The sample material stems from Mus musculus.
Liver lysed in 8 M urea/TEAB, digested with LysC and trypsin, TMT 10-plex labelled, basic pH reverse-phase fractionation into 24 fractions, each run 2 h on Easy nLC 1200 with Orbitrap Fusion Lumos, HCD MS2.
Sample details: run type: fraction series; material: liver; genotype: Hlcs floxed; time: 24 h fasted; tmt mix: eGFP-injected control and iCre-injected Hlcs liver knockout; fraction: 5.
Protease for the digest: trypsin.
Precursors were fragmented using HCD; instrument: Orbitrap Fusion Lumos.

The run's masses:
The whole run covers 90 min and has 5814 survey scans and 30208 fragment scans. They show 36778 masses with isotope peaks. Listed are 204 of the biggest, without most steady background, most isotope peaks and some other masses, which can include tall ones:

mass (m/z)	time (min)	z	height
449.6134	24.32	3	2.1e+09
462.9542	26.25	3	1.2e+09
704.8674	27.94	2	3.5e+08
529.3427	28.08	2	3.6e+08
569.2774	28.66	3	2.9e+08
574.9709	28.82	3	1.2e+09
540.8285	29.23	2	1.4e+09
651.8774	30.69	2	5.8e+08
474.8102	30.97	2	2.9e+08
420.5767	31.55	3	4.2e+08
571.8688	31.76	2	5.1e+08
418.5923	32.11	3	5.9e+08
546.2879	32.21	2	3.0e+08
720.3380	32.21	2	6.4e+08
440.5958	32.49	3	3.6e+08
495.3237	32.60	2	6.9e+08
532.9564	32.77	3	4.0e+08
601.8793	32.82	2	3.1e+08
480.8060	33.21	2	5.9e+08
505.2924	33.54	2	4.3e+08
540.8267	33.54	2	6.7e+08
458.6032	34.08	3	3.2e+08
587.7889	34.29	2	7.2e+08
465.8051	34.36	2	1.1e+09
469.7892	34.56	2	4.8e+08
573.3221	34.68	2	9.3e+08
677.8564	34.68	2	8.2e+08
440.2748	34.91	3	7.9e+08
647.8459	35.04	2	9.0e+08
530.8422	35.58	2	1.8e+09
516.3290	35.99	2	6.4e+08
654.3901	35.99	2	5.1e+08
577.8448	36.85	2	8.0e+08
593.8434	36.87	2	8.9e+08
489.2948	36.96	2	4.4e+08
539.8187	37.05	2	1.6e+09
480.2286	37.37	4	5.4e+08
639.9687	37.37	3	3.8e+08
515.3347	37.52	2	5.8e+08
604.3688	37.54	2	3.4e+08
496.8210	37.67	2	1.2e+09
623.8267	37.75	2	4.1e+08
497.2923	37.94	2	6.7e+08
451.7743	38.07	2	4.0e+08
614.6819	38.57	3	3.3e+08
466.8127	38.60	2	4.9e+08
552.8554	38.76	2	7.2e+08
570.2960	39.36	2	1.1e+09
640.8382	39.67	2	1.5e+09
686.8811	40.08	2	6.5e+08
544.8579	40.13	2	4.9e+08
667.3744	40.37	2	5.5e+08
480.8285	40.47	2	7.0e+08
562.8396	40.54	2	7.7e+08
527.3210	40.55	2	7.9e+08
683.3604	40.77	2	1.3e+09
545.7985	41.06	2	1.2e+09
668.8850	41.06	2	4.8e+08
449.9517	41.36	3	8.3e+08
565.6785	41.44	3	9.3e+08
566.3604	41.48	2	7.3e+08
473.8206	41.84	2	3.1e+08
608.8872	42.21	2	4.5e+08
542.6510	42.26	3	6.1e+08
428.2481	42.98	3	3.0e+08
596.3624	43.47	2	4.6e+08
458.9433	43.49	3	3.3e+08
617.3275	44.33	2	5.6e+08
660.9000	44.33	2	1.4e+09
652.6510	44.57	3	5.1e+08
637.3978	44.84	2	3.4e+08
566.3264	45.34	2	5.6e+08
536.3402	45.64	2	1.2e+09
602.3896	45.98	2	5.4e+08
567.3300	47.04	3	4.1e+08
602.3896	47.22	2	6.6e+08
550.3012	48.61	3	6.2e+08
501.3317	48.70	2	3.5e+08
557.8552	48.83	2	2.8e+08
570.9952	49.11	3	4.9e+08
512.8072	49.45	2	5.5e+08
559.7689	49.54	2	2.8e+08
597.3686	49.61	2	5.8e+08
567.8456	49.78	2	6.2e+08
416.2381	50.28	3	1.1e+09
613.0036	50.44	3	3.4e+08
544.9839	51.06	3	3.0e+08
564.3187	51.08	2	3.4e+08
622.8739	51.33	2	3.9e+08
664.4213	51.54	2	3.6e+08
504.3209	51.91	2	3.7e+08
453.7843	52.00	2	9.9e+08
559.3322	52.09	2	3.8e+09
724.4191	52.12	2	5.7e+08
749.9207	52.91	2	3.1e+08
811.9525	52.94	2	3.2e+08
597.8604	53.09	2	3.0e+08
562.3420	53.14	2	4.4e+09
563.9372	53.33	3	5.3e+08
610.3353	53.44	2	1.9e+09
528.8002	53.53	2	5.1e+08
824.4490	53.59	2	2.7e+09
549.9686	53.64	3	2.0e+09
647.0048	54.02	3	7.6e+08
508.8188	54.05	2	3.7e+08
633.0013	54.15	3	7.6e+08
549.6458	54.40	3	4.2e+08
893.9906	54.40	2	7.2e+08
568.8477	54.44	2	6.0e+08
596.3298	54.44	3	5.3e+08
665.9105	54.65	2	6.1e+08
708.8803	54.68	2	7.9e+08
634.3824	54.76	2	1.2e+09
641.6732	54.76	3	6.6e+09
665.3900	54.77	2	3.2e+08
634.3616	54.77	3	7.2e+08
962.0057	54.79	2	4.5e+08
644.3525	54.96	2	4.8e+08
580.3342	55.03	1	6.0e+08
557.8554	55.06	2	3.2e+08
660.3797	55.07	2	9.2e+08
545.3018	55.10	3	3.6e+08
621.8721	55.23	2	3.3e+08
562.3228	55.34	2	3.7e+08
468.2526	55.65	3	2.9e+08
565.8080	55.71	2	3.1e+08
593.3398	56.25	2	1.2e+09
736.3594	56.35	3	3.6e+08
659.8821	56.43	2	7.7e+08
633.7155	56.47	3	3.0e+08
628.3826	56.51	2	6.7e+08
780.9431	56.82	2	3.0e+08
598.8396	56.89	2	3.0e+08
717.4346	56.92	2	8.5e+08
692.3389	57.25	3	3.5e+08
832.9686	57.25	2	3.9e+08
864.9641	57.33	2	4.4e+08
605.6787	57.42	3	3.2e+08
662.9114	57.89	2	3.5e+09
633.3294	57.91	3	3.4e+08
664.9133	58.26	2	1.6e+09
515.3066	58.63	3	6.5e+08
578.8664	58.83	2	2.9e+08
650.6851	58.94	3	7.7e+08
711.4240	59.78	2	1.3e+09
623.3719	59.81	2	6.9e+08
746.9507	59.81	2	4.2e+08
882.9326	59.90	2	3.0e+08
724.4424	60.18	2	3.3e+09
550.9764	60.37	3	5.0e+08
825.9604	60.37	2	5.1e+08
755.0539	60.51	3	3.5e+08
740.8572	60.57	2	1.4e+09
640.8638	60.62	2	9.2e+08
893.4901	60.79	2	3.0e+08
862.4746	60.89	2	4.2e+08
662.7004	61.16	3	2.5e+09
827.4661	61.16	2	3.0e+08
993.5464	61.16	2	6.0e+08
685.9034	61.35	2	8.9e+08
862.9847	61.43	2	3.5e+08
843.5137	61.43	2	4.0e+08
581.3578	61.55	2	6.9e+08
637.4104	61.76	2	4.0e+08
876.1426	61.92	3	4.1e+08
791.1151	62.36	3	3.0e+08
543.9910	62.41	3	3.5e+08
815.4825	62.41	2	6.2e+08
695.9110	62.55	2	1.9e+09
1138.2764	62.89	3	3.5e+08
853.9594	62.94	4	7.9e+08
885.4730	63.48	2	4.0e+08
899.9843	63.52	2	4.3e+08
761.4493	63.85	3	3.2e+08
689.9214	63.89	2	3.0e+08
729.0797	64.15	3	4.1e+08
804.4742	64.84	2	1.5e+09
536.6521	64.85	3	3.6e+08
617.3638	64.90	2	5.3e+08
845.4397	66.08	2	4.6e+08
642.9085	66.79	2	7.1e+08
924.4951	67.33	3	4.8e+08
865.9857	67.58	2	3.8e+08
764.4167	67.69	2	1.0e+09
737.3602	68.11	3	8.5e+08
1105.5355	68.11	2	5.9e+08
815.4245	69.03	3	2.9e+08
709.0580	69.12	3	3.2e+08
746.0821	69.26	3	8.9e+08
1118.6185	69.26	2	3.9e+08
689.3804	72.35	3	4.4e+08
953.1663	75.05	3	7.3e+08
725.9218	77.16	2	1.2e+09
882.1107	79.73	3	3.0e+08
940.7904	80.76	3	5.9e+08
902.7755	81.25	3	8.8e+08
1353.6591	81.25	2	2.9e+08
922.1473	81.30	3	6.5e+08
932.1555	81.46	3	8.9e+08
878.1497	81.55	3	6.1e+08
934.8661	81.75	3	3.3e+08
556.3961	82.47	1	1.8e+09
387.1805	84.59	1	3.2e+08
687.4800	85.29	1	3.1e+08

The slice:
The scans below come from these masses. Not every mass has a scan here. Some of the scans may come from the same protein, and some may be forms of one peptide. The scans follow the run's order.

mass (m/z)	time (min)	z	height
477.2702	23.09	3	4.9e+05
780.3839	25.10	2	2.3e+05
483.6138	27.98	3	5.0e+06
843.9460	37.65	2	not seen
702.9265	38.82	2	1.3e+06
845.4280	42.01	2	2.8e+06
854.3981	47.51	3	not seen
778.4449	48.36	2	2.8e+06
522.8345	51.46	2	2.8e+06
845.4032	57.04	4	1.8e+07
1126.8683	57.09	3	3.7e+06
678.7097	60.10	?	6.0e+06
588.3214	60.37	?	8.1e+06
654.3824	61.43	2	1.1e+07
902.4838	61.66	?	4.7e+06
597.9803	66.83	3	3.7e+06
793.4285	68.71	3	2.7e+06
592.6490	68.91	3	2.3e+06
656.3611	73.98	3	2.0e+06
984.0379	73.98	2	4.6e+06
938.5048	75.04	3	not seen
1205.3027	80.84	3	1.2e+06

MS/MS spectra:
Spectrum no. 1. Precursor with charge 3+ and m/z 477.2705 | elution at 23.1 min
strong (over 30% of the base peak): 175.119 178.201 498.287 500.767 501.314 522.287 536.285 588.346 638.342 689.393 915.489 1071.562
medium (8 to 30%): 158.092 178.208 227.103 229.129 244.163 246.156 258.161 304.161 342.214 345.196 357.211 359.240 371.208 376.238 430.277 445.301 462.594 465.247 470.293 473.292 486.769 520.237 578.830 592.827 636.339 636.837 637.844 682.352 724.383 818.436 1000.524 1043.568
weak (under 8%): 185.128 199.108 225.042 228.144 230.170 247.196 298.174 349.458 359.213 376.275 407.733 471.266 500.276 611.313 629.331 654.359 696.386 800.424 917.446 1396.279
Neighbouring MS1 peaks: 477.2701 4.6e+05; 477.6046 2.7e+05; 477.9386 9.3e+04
Peptide: [TMT6plex]-ERPETSAALAR
Posterior probability: 0.99
Annotated peaks: y1-NH3 (158.092); y1 (175.119); int AL (185.128); int PE-CO (199.108); int PE (227.103); y2-H2O (228.144); y2-NH3 (229.129); tag ion (230.170); y2 (246.156); b2^2+ (258.161); b3-NH3^2+ (298.174); y3-NH3 (342.214); b1 (359.213); y3 (359.240); b4^2+ (371.208); y4 (430.277); b6^2+ (465.247); parent-H2O^3+ (471.266); b2-NH3 (498.287); b7^2+ (500.767); y5 (501.314); b8^2+ (536.285); y6 (588.346); b9^2+ (592.827); y7 (689.393); b4-NH3 (724.383); y8-H2O (800.424); y8 (818.436); y9 (915.489); b7 (1000.524); a8 (1043.568); b8 (1071.562)

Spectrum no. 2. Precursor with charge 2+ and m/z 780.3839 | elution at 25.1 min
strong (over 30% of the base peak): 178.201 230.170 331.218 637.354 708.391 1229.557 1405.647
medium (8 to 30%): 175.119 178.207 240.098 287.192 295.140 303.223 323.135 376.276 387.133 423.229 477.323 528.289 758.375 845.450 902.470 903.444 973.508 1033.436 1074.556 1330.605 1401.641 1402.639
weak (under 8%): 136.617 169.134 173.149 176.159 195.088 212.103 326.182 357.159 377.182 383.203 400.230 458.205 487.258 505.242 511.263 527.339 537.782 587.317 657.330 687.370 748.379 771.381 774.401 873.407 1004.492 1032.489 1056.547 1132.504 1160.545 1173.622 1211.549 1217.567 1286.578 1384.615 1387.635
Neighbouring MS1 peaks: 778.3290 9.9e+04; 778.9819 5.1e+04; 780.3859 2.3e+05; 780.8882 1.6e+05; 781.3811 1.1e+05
Peptide: [TMT6plex]-TPVC[Carbamidomethyl]SEEQGPAR
Posterior probability: 0.90
Annotated peaks: y1 (175.119); tag ion (230.170); a1 (303.223); y3-NH3 (326.182); b1 (331.218); int PVC[Carbamidomethyl] (357.159); y4-NH3 (383.203); y4 (400.230); y5-NH3 (511.263); b3 (527.339); y5 (528.289); y6 (657.330); b4 (687.370); parent-H2O^2+ (771.381); b5 (774.401); y8 (873.407); b6 (903.444); a7 (1004.492); b7 (1032.489); y9 (1033.436); y10 (1132.504); b8 (1160.545); y11-H2O (1211.549); b9 (1217.567); y11 (1229.557)

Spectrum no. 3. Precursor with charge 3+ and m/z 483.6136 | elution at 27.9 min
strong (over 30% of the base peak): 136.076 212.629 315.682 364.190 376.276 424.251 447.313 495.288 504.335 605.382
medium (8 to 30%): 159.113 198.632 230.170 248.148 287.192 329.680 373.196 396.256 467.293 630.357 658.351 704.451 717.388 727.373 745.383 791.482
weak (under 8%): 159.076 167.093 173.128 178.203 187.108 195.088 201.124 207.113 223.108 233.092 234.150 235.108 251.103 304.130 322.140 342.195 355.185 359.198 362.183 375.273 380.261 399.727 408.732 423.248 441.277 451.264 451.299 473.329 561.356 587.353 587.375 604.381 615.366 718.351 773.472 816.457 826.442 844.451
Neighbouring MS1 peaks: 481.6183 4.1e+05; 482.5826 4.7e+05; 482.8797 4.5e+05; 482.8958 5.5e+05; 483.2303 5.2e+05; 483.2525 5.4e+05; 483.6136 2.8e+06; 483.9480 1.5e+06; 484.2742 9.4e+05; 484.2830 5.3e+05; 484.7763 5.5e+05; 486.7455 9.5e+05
Peptide: [TMT6plex]-GHAYSVTGAK[TMT6plex]
Posterior probability: 0.99
Annotated peaks: Imm-Y (136.076); int TG (159.076); int SV-CO (159.113); int VT-CO (173.128); int SV (187.108); int VT (201.124); int AY-CO (207.113); b2^2+ (212.629); int YS-CO (223.108); tag ion (230.170); int YS-H2O (233.092); int AY (235.108); b3^2+ (248.148); int YS (251.103); b1 (287.192); int AYS-H2O (304.130); int AYS (322.140); b4^2+ (329.680); b5-H2O^2+ (364.190); b5^2+ (373.196); y1 (376.276); a2 (396.256); b2 (424.251); y2 (447.313); a3 (467.293); b3 (495.288); y3 (504.335); y4-H2O (587.375); y4 (605.382); a4 (630.357); b4 (658.351); y5 (704.451); a5 (717.388); b5-H2O (727.373); b5 (745.383); y6-H2O (773.472); y6 (791.482); a6 (816.457); b6-H2O (826.442); b6 (844.451)

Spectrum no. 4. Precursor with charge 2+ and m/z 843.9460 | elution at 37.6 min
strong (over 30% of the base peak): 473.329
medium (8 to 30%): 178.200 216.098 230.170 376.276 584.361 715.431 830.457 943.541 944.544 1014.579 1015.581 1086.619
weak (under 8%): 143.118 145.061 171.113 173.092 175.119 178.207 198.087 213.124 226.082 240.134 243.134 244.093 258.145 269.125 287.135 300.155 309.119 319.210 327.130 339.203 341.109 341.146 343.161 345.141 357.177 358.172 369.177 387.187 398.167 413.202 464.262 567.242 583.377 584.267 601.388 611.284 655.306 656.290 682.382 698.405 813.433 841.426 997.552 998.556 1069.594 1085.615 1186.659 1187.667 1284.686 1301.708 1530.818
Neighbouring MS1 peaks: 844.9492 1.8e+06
Peptide: SGLENTAALDNQPK[TMT6plex]
Posterior probability: 0.99
Annotated peaks: int GL-CO (143.118); b2 (145.061); int GL (171.113); int TA (173.092); int NT-H2O (198.087); int NT (216.098); int EN-H2O (226.082); tag ion (230.170); b3-H2O (240.134); int LE (243.134); int EN (244.093); b3 (258.145); int NTA-H2O (269.125); int NTA (287.135); int GLE (300.155); int ENT-H2O (327.130); int LDN (343.161); int ENT (345.141); int LEN (357.177); int NTAA (358.172); b4-H2O (369.177); y1 (376.276); b4 (387.187); y2 (473.329); y3-H2O (583.377); b6-H2O (584.267); y3-NH3 (584.361); y3 (601.388); b7-H2O (655.306); b7-NH3 (656.290); y4-NH3 (698.405); y4 (715.431); y5-NH3 (813.433); y5 (830.457); y6 (943.541); y7-NH3 (997.552); y7 (1014.579); y8 (1085.615); y9 (1186.659)

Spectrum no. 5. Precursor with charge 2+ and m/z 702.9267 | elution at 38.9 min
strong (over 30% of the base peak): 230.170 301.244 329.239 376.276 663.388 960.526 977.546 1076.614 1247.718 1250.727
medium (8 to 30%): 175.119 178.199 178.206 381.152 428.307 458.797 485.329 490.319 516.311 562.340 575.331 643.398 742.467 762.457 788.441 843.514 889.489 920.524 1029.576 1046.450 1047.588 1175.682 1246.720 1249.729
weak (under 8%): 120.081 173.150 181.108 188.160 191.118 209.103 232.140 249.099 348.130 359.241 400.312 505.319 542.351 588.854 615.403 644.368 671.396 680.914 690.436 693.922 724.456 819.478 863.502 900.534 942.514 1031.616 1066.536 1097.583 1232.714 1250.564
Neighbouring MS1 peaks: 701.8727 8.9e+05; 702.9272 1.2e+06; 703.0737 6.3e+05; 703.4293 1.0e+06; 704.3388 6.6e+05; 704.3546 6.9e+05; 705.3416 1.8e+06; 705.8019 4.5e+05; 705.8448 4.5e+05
Peptide: [TMT6plex]-VVGGTVTGEK[TMT6plex]
Posterior probability: 0.99
Annotated peaks: tag ion (230.170); a1 (301.244); b1 (329.239); y1 (376.276); a2 (400.312); b2 (428.307); b3 (485.329); y2 (505.319); b4 (542.351); y3 (562.340); a5 (615.403); b5 (643.398); y4 (663.388); parent-H2O^2+ (693.922); b6-H2O (724.456); b6 (742.467); y5 (762.457); b7 (843.514); y6 (863.502); b8 (900.534); y7 (920.524); y8-NH3 (960.526); y8 (977.546); b9 (1029.576); y9 (1076.614)

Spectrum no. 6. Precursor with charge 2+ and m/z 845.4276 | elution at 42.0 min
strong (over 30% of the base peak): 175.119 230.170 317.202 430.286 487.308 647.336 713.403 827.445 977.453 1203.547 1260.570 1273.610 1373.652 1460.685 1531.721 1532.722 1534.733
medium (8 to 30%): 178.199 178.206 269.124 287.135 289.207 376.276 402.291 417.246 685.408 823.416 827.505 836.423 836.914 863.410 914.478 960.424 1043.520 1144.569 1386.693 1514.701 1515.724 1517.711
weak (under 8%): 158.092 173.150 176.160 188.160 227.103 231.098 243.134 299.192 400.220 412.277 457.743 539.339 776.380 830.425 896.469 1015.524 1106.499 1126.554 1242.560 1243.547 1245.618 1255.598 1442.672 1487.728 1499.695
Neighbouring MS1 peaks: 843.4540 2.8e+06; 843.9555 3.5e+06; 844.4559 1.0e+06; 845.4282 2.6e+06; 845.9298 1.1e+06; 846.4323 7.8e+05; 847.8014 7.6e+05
Peptide: [TMT6plex]-SLGPENSETELER
Posterior probability: 0.99
Annotated peaks: y1-NH3 (158.092); y1 (175.119); int PE (227.103); tag ion (230.170); int ET (231.098); int EL (243.134); y2-NH3 (287.135); a1 (289.207); b1 (317.202); y3-NH3 (400.220); a2 (402.291); b2-H2O (412.277); y3 (417.246); b2 (430.286); b3 (487.308); y5 (647.336); a5 (685.408); b5 (713.403); y6 (776.380); b6 (827.445); parent-H2O^2+ (836.423); parent-NH3^2+ (836.914); y7 (863.410); b7-H2O (896.469); b7 (914.478); y8-NH3 (960.424); y8 (977.453); a8 (1015.524); b8 (1043.520); y9 (1106.499); b9-H2O (1126.554); b9 (1144.569); y10 (1203.547); y11-H2O (1242.560); y11-NH3 (1243.547); a10 (1245.618); b10-H2O (1255.598); y11 (1260.570); b10 (1273.610); y12 (1373.652); b11 (1386.693)

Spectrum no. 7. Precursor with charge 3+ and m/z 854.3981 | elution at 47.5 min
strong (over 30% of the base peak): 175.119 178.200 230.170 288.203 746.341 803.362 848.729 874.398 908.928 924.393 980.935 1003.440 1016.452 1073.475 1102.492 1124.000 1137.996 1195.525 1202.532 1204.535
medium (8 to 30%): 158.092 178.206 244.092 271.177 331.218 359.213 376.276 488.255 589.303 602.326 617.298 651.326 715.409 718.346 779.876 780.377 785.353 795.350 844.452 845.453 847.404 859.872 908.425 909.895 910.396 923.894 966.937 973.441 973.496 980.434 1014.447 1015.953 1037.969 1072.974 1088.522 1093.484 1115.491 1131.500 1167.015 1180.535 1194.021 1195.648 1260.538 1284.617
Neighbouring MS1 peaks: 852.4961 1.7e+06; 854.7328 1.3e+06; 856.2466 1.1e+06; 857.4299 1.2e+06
Peptide: [TMT6plex]-EEEEGAEQEGRDEELANELR
Posterior probability: 0.99
Annotated peaks: y1-NH3 (158.092); y1 (175.119); tag ion (230.170); int NE (244.092); y2-NH3 (271.177); y2 (288.203); a1 (331.218); b1 (359.213); b2 (488.255); a3 (589.303); y5 (602.326); b3 (617.298); y11^2+ (651.326); y6 (715.409); a4 (718.346); b4 (746.341); y13^2+ (779.876); y13^2+ iso1 (780.377); b5-H2O (785.353); b5 (803.362); y7 (844.452); y7 iso1 (845.453); parent-NH3^3+ (848.729); b6 (874.398); y16^2+ (908.425); b14^2+ (923.894); y8 (973.496); b15^2+ (980.434); b15^2+ iso1 (980.935); b7 (1003.440); b16^2+ (1015.953); b17^2+ (1072.974); y9 (1088.522); y19-NH3^2+ (1093.484); b8 (1131.500); b9 (1260.538); y11-NH3 (1284.617)

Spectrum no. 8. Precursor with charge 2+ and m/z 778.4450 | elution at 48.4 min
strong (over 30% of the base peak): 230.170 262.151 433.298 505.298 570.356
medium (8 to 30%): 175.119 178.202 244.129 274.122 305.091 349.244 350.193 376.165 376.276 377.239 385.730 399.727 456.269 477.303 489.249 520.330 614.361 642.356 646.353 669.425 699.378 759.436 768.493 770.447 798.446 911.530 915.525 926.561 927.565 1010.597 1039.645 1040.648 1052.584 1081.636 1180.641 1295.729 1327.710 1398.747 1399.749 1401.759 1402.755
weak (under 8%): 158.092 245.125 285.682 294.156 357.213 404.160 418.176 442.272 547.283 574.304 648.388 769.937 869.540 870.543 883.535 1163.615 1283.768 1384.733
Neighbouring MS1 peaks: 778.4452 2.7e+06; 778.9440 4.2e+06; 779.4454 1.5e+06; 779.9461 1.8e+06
Peptide: LC[Carbamidomethyl]SGVLGTVVHGK[TMT6plex]
Posterior probability: 0.99
Annotated peaks: tag ion (230.170); int SGV (244.129); b2 (274.122); int VHG (294.156); int C[Carbamidomethyl]SG (305.091); int SGVL (357.213); y1 (376.276); int C[Carbamidomethyl]SGV (404.160); b4 (418.176); y2 (433.298); y8^2+ (520.330); y3 (570.356); y4 (669.425); y5 (768.493); parent-NH3^2+ (769.937); y6 (869.540); y7 (926.561); y8 (1039.645)

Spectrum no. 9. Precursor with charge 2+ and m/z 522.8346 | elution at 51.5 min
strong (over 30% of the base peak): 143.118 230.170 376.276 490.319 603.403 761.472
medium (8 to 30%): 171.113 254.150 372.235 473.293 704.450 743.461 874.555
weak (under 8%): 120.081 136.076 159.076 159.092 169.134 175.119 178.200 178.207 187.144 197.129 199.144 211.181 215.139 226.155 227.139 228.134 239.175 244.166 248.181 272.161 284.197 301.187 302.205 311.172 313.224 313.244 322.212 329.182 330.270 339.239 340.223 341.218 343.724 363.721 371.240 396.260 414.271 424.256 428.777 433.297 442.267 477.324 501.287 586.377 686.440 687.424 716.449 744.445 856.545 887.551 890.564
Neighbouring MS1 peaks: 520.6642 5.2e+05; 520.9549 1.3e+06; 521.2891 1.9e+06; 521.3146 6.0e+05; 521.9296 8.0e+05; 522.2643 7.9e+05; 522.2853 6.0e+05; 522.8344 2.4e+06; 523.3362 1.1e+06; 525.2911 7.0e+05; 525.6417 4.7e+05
Peptide: GILGTLNK[TMT6plex]
Posterior probability: 0.99
Annotated peaks: a2 (143.118); int GT (159.076); b2 (171.113); int TL-CO (187.144); int TL-H2O (197.129); int TL (215.139); int LN (228.134); tag ion (230.170); int LGT-H2O (254.150); int LGT (272.161); b3 (284.197); int TLN-H2O (311.172); a4 (313.224); int TLN (329.182); b4 (341.218); y4-H2O^2+ (343.724); y5-H2O^2+ (372.235); y1 (376.276); a5 (414.271); b5-H2O (424.256); y6-H2O^2+ (428.777); b5 (442.267); y2-NH3 (473.293); y2 (490.319); y3-NH3 (586.377); y3 (603.403); y4-H2O (686.440); y4-NH3 (687.424); y4 (704.450); y5-H2O (743.461); y5-NH3 (744.445); y5 (761.472); y6-H2O (856.545); y6 (874.555)

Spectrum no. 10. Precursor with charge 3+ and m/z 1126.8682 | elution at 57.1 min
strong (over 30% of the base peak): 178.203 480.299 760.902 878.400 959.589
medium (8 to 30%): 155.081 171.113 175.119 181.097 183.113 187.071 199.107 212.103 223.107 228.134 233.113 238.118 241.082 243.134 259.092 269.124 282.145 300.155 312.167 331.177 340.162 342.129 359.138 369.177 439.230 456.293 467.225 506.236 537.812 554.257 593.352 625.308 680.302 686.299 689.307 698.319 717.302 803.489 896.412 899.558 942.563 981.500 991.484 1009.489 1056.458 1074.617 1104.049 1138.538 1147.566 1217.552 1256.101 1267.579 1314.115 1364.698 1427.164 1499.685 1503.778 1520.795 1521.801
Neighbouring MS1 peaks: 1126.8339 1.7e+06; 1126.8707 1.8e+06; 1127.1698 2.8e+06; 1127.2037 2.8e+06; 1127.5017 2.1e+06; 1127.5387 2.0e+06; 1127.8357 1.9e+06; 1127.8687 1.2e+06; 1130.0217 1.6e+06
Peptide: IGELNPEDSMSPSVEASDPYADDPIRHPALR
Posterior probability: 0.90
Annotated peaks: b2 (171.113); y1 (175.119); b3-H2O (282.145); b3 (300.155); int PED (342.129); y4 (456.293); y8^2+ (480.299); y9^2+ (537.812); y5 (593.352); y13^2+ (760.902); y8-NH3 (942.563); y8 (959.589); y9 (1074.617); y23^2+ (1256.101); y13-NH3 (1503.778); y13 (1520.795); y13 iso1 (1521.801)

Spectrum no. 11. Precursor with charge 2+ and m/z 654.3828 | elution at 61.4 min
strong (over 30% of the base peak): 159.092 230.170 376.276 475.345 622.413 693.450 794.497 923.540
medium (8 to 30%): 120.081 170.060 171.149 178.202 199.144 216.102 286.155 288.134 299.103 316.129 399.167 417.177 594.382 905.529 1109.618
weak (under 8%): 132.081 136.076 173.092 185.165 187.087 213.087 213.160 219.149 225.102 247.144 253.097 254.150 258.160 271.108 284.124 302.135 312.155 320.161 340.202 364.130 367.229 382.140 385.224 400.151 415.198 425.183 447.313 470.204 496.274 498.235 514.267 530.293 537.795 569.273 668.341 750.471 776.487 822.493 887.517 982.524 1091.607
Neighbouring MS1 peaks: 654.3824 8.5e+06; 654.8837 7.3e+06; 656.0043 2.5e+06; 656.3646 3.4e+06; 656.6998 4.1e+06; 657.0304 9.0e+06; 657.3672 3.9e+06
Peptide: VVWETAFVK[TMT6plex]
Posterior probability: 0.99
Annotated peaks: Imm-F (120.081); Imm-W (159.092); a2 (171.149); int TA (173.092); b2 (199.144); int FV-CO (219.149); tag ion (230.170); int FV (247.144); int VW-CO (258.160); int ETA-H2O (284.124); int VW (286.155); int WE-CO (288.134); int ETA (302.135); int WE (316.129); int TAF (320.161); y1 (376.276); b3 (385.224); int WET-H2O (399.167); int VWE (415.198); int WET (417.177); y2 (475.345); b4 (514.267); y3 (622.413); b6-H2O (668.341); y4 (693.450); y5-H2O (776.487); y5 (794.497); y6-H2O (905.529); y6 (923.540); y7-H2O (1091.607); y7 (1109.618)

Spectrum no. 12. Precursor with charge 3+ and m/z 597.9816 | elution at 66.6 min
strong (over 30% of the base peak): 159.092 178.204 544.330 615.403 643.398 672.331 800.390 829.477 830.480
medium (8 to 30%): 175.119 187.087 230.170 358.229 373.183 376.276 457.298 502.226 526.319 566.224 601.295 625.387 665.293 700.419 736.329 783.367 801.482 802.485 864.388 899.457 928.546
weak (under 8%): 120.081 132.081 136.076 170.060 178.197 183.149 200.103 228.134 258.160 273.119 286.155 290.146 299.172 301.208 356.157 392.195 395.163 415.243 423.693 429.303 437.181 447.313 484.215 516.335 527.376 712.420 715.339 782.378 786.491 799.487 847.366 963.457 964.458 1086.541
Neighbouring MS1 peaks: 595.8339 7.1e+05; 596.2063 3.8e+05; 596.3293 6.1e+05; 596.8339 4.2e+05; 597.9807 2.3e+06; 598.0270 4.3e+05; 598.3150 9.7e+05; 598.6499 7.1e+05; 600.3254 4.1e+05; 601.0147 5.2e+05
Peptide: [TMT6plex]-AGVSVWVQAVEM[Oxidation]DR
Posterior probability: 0.99
Annotated peaks: Imm-W (159.092); y1 (175.119); int QA (200.103); int VQ (228.134); tag ion (230.170); int VW-CO (258.160); y2-NH3 (273.119); int VW (286.155); y2 (290.146); int VQA (299.172); b1 (301.208); b2 (358.229); y3-CH4SO (373.183); y7-H2O^2+ (423.693); a3 (429.303); y3 (437.181); b3 (457.298); y4-CH4SO (502.226); a4 (516.335); b4-H2O (526.319); b4 (544.330); y4 (566.224); y5-CH4SO (601.295); a5 (615.403); b5-H2O (625.387); b5 (643.398); y5 (665.293); y6-CH4SO (672.331); y6 (736.329); y7-CH4SO (800.390); a6 (801.482); b6 (829.477); y7-NH3 (847.366); y7 (864.388); y8-CH4SO (899.457); b7 (928.546); y8 (963.457); y8 iso1 (964.458)

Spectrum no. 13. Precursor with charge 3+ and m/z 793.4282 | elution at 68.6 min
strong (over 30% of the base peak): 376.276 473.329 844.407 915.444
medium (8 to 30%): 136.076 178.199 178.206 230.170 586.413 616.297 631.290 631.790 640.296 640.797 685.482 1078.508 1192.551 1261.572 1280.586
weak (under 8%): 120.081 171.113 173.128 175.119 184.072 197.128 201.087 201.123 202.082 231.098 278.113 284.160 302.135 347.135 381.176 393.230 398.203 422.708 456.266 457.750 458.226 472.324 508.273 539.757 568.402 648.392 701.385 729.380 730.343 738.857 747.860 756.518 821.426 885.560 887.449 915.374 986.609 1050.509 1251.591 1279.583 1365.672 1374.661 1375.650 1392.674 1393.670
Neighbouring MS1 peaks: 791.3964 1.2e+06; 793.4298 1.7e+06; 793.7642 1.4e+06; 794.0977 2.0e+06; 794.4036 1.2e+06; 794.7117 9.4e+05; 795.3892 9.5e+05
Peptide: [TMT6plex]-PEC[Carbamidomethyl]LDAYNSLTEAVLPK[TMT6plex]
Posterior probability: 0.99
Annotated peaks: Imm-Y (136.076); int AV (171.113); int SL-CO (173.128); int NS-H2O (184.072); int EA (201.087); int SL (201.123); int NS (202.082); tag ion (230.170); int TE (231.098); int YN (278.113); int TEA (302.135); y1 (376.276); b2 (456.266); y2 (473.329); y3-H2O (568.402); y3 (586.413); b3 (616.297); y4 (685.482); a4 (701.385); b4 (729.380); y5 (756.518); b5 (844.407); y6 (885.560); a6 (887.449); b6 (915.444); y7 (986.609); a7 (1050.509); b7 (1078.508); b8 (1192.551); a9 (1251.591); b9-H2O (1261.572); b9 (1279.583); b9 iso1 (1280.586); b10-H2O (1374.661); b10-NH3 (1375.650); b10 (1392.674)

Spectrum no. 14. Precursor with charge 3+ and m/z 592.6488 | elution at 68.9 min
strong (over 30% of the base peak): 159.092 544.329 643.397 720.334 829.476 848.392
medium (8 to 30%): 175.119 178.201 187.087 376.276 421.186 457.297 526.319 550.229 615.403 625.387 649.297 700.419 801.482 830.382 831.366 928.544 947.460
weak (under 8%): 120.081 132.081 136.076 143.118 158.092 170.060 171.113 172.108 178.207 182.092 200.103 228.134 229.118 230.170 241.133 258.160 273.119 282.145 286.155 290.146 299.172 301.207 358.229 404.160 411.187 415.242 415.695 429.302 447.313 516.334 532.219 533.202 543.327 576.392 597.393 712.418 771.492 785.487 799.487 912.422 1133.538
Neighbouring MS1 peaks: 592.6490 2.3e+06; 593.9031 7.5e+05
Against scan 12, the neutral mass is about 16.00 Da lighter. Shared peaks include that scan's b2, b3, b4, b5, b6, b7, y1 and y2. Shifted by that mass: that scan's y3 to 421.186, y4 to 550.229, y5 to 649.297, y6 to 720.334, y7 to 848.392.
Peptide: [TMT6plex]-AGVSVWVQAVEMDR
Posterior probability: 0.99
Annotated peaks: int AV-CO (143.118); y1-NH3 (158.092); Imm-W (159.092); int AV (171.113); int QA-CO (172.108); y1 (175.119); int QA (200.103); int VQ (228.134); int VE (229.118); tag ion (230.170); int VW-CO (258.160); y2-NH3 (273.119); int VW (286.155); y2 (290.146); int VQA (299.172); b1 (301.207); b2 (358.229); y3-NH3 (404.160); y7-H2O^2+ (415.695); y3 (421.186); a3 (429.302); b3 (457.297); a4 (516.334); b4-H2O (526.319); y4-H2O (532.219); y4-NH3 (533.202); b4 (544.329); y4 (550.229); a5 (615.403); b5-H2O (625.387); b5 (643.397); y5 (649.297); y6 (720.334); a6 (801.482); b6 (829.476); y7-H2O (830.382); y7-NH3 (831.366); y7 (848.392); b7 (928.544); y8 (947.460); y9 (1133.538)

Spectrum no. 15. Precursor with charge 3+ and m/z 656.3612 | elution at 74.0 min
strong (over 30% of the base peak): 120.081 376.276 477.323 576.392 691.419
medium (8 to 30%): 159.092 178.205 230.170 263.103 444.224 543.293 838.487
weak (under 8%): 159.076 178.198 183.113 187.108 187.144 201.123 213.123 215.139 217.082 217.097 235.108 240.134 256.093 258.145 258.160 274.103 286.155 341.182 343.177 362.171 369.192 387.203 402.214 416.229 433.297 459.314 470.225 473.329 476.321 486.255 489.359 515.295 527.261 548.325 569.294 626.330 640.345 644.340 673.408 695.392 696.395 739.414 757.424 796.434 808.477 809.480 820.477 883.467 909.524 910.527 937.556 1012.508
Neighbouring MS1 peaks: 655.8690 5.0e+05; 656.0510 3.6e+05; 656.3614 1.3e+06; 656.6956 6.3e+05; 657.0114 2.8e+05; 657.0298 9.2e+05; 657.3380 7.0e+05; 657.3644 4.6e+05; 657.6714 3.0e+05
Peptide: TGVWVTLGSEVFDVTK[TMT6plex]
Posterior probability: 0.99
Annotated peaks: Imm-F (120.081); b2 (159.076); Imm-W (159.092); int VT-H2O (183.113); int TL-CO (187.144); int VT (201.123); int TL (215.139); int SE (217.082); tag ion (230.170); int FD-CO (235.108); b3-H2O (240.134); int GSE-H2O (256.093); b3 (258.145); int VW-CO (258.160); int FD (263.103); int GSE (274.103); int VW (286.155); int GVW (343.177); int VFD (362.171); int WVT-H2O (369.192); y1 (376.276); int WVT (387.203); a4 (416.229); b4 (444.224); y2-H2O (459.314); y2 (477.323); a5 (515.295); b5 (543.293); y3 (576.392); b6-H2O (626.330); b6 (644.340); y4-H2O (673.408); y4 (691.419); b7-H2O (739.414); b7 (757.424); b8-H2O (796.434); y5-H2O (820.477); y5 (838.487); b9-H2O (883.467); y6 (937.556); b10-H2O (1012.508)

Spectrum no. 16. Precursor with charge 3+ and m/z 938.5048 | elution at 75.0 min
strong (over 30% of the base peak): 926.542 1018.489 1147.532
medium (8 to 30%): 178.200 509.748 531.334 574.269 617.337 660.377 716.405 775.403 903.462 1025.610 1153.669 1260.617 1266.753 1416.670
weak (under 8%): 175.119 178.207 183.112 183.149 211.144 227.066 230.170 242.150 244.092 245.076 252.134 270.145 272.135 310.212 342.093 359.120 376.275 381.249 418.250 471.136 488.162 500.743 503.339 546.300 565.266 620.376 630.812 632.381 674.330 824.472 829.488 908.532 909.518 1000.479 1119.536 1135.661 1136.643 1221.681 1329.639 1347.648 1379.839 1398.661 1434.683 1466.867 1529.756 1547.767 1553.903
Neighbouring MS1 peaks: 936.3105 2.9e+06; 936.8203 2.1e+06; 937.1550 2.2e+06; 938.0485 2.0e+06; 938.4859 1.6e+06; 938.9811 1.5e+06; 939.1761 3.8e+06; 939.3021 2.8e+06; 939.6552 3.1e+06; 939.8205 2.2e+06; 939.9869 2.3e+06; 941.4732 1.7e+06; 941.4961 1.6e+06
Peptide: [TMT6plex]-TSIEDQDELSSLLQVPLVAGTVNR
Posterior probability: 0.99
Annotated peaks: y1 (175.119); int PL-CO (183.149); int PL (211.144); int ED-H2O (227.066); tag ion (230.170); int LQ (242.150); int DQ (244.092); int ED (245.076); y2-NH3 (272.135); int VPL (310.212); int DQD (359.120); int PLVA (381.249); b2 (418.250); int EDQD (488.162); a3 (503.339); b3 (531.334); y5 (546.300); y6 (617.337); a4 (632.381); b4 (660.377); y7 (716.405); b5 (775.403); y8 (829.488); b6 (903.462); y9-H2O (908.532); y9-NH3 (909.518); y9 (926.542); b7-H2O (1000.479); b7 (1018.489); y10 (1025.610); a8 (1119.536); y11-H2O (1135.661); y11-NH3 (1136.643); b8 (1147.532); y11 (1153.669); b9 (1260.617); y12 (1266.753); b10-H2O (1329.639); b10 (1347.648); y13 (1379.839); b11-H2O (1416.670); b11 (1434.683); y14 (1466.867); b12-H2O (1529.756); b12 (1547.767); y15 (1553.903)

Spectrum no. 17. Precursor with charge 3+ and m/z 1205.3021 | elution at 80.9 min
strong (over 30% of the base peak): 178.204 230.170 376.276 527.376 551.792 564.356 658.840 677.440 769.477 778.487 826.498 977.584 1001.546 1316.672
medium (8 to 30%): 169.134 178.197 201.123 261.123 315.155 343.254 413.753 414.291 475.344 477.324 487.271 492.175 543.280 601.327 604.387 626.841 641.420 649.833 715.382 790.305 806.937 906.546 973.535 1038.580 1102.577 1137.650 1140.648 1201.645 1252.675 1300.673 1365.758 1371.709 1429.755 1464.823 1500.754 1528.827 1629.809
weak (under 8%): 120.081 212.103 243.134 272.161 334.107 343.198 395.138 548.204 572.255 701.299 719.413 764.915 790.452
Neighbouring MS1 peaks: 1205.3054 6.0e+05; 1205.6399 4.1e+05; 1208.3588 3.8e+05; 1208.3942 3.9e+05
Peptide: [TMT6plex]-LAINQGM[Oxidation]EVDLVTGLAIEEAC[Carbamidomethyl]YAQTISTK[TMT6plex] via the M+1 peak
Posterior probability: 0.99
Annotated peaks: int VT (201.123); tag ion (230.170); int IE (243.134); int TGL (272.161); int GM[Oxidation]E (334.107); int QTI (343.198); b1 (343.254); y1 (376.276); int AC[Carbamidomethyl]Y (395.138); b2 (414.291); y2 (477.324); b3 (527.376); y3 (564.356); b4 (641.420); y4 (677.440); b5 (769.477); y5 (778.487); b6 (826.498); y6 (906.546); b7 (973.535); y7 (977.584); b8-CH4SO (1038.580); b8 (1102.577); b9-CH4SO (1137.650); y8 (1140.648); b9 (1201.645); b10-CH4SO (1252.675); y9 (1300.673); b10 (1316.672); b11-CH4SO (1365.758); y10 (1371.709); b11 (1429.755); b12-CH4SO (1464.823); y11 (1500.754); b12 (1528.827); y12 (1629.809)

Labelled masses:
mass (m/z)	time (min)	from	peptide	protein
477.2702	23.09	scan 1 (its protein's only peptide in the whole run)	[TMT6plex]-ERPETSAALAR	R3hcc1l (rests on one peptide)
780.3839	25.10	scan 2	[TMT6plex]-TPVC[Carbamidomethyl]SEEQGPAR	Tbc1d2b
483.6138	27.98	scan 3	[TMT6plex]-GHAYSVTGAK[TMT6plex]	Capn1
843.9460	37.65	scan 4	SGLENTAALDNQPK[TMT6plex]	Mia2
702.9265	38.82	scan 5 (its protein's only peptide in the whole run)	[TMT6plex]-VVGGTVTGEK[TMT6plex]	Adgre1 (rests on one peptide)
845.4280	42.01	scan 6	[TMT6plex]-SLGPENSETELER	Shtn1
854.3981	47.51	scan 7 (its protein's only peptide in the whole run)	[TMT6plex]-EEEEGAEQEGRDEELANELR	Zhx3 (rests on one peptide)
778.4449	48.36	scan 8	LC[Carbamidomethyl]SGVLGTVVHGK[TMT6plex]	Mtch2
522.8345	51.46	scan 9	GILGTLNK[TMT6plex]	Shtn1
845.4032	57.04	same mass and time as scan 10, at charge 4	IGELNPEDSMSPSVEASDPYADDPIRHPALR	Suox
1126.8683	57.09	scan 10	IGELNPEDSMSPSVEASDPYADDPIRHPALR	Suox
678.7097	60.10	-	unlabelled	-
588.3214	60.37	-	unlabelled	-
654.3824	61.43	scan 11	VVWETAFVK[TMT6plex]	Aadac
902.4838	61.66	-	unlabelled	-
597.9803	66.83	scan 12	[TMT6plex]-AGVSVWVQAVEM[Oxidation]DR	Stard10
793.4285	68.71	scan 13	[TMT6plex]-PEC[Carbamidomethyl]LDAYNSLTEAVLPK[TMT6plex]	Nipsnap1
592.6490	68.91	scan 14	[TMT6plex]-AGVSVWVQAVEMDR	Stard10
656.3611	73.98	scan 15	TGVWVTLGSEVFDVTK[TMT6plex]	Suox
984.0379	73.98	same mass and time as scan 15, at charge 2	TGVWVTLGSEVFDVTK[TMT6plex]	Suox
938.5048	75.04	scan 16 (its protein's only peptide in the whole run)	[TMT6plex]-TSIEDQDELSSLLQVPLVAGTVNR	Eif6 (rests on one peptide)
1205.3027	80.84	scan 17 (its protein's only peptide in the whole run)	[TMT6plex]-LAINQGM[Oxidation]EVDLVTGLAIEEAC[Carbamidomethyl]YAQTISTK[TMT6plex] via the M+1 peak	Auh (rests on one peptide)

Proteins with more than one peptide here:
- Scans 6 and 9: 2 peptides of Shootin-1 (Shtn1, Q8K2Q9). These scans cover residues 451-458 and 467-479 of its 631 residues.
- Scans 10 and 15: 2 peptides of Sulfite oxidase, mitochondrial (Suox, Q8R086). These scans cover residues 99-114 and 158-188 of its 546 residues.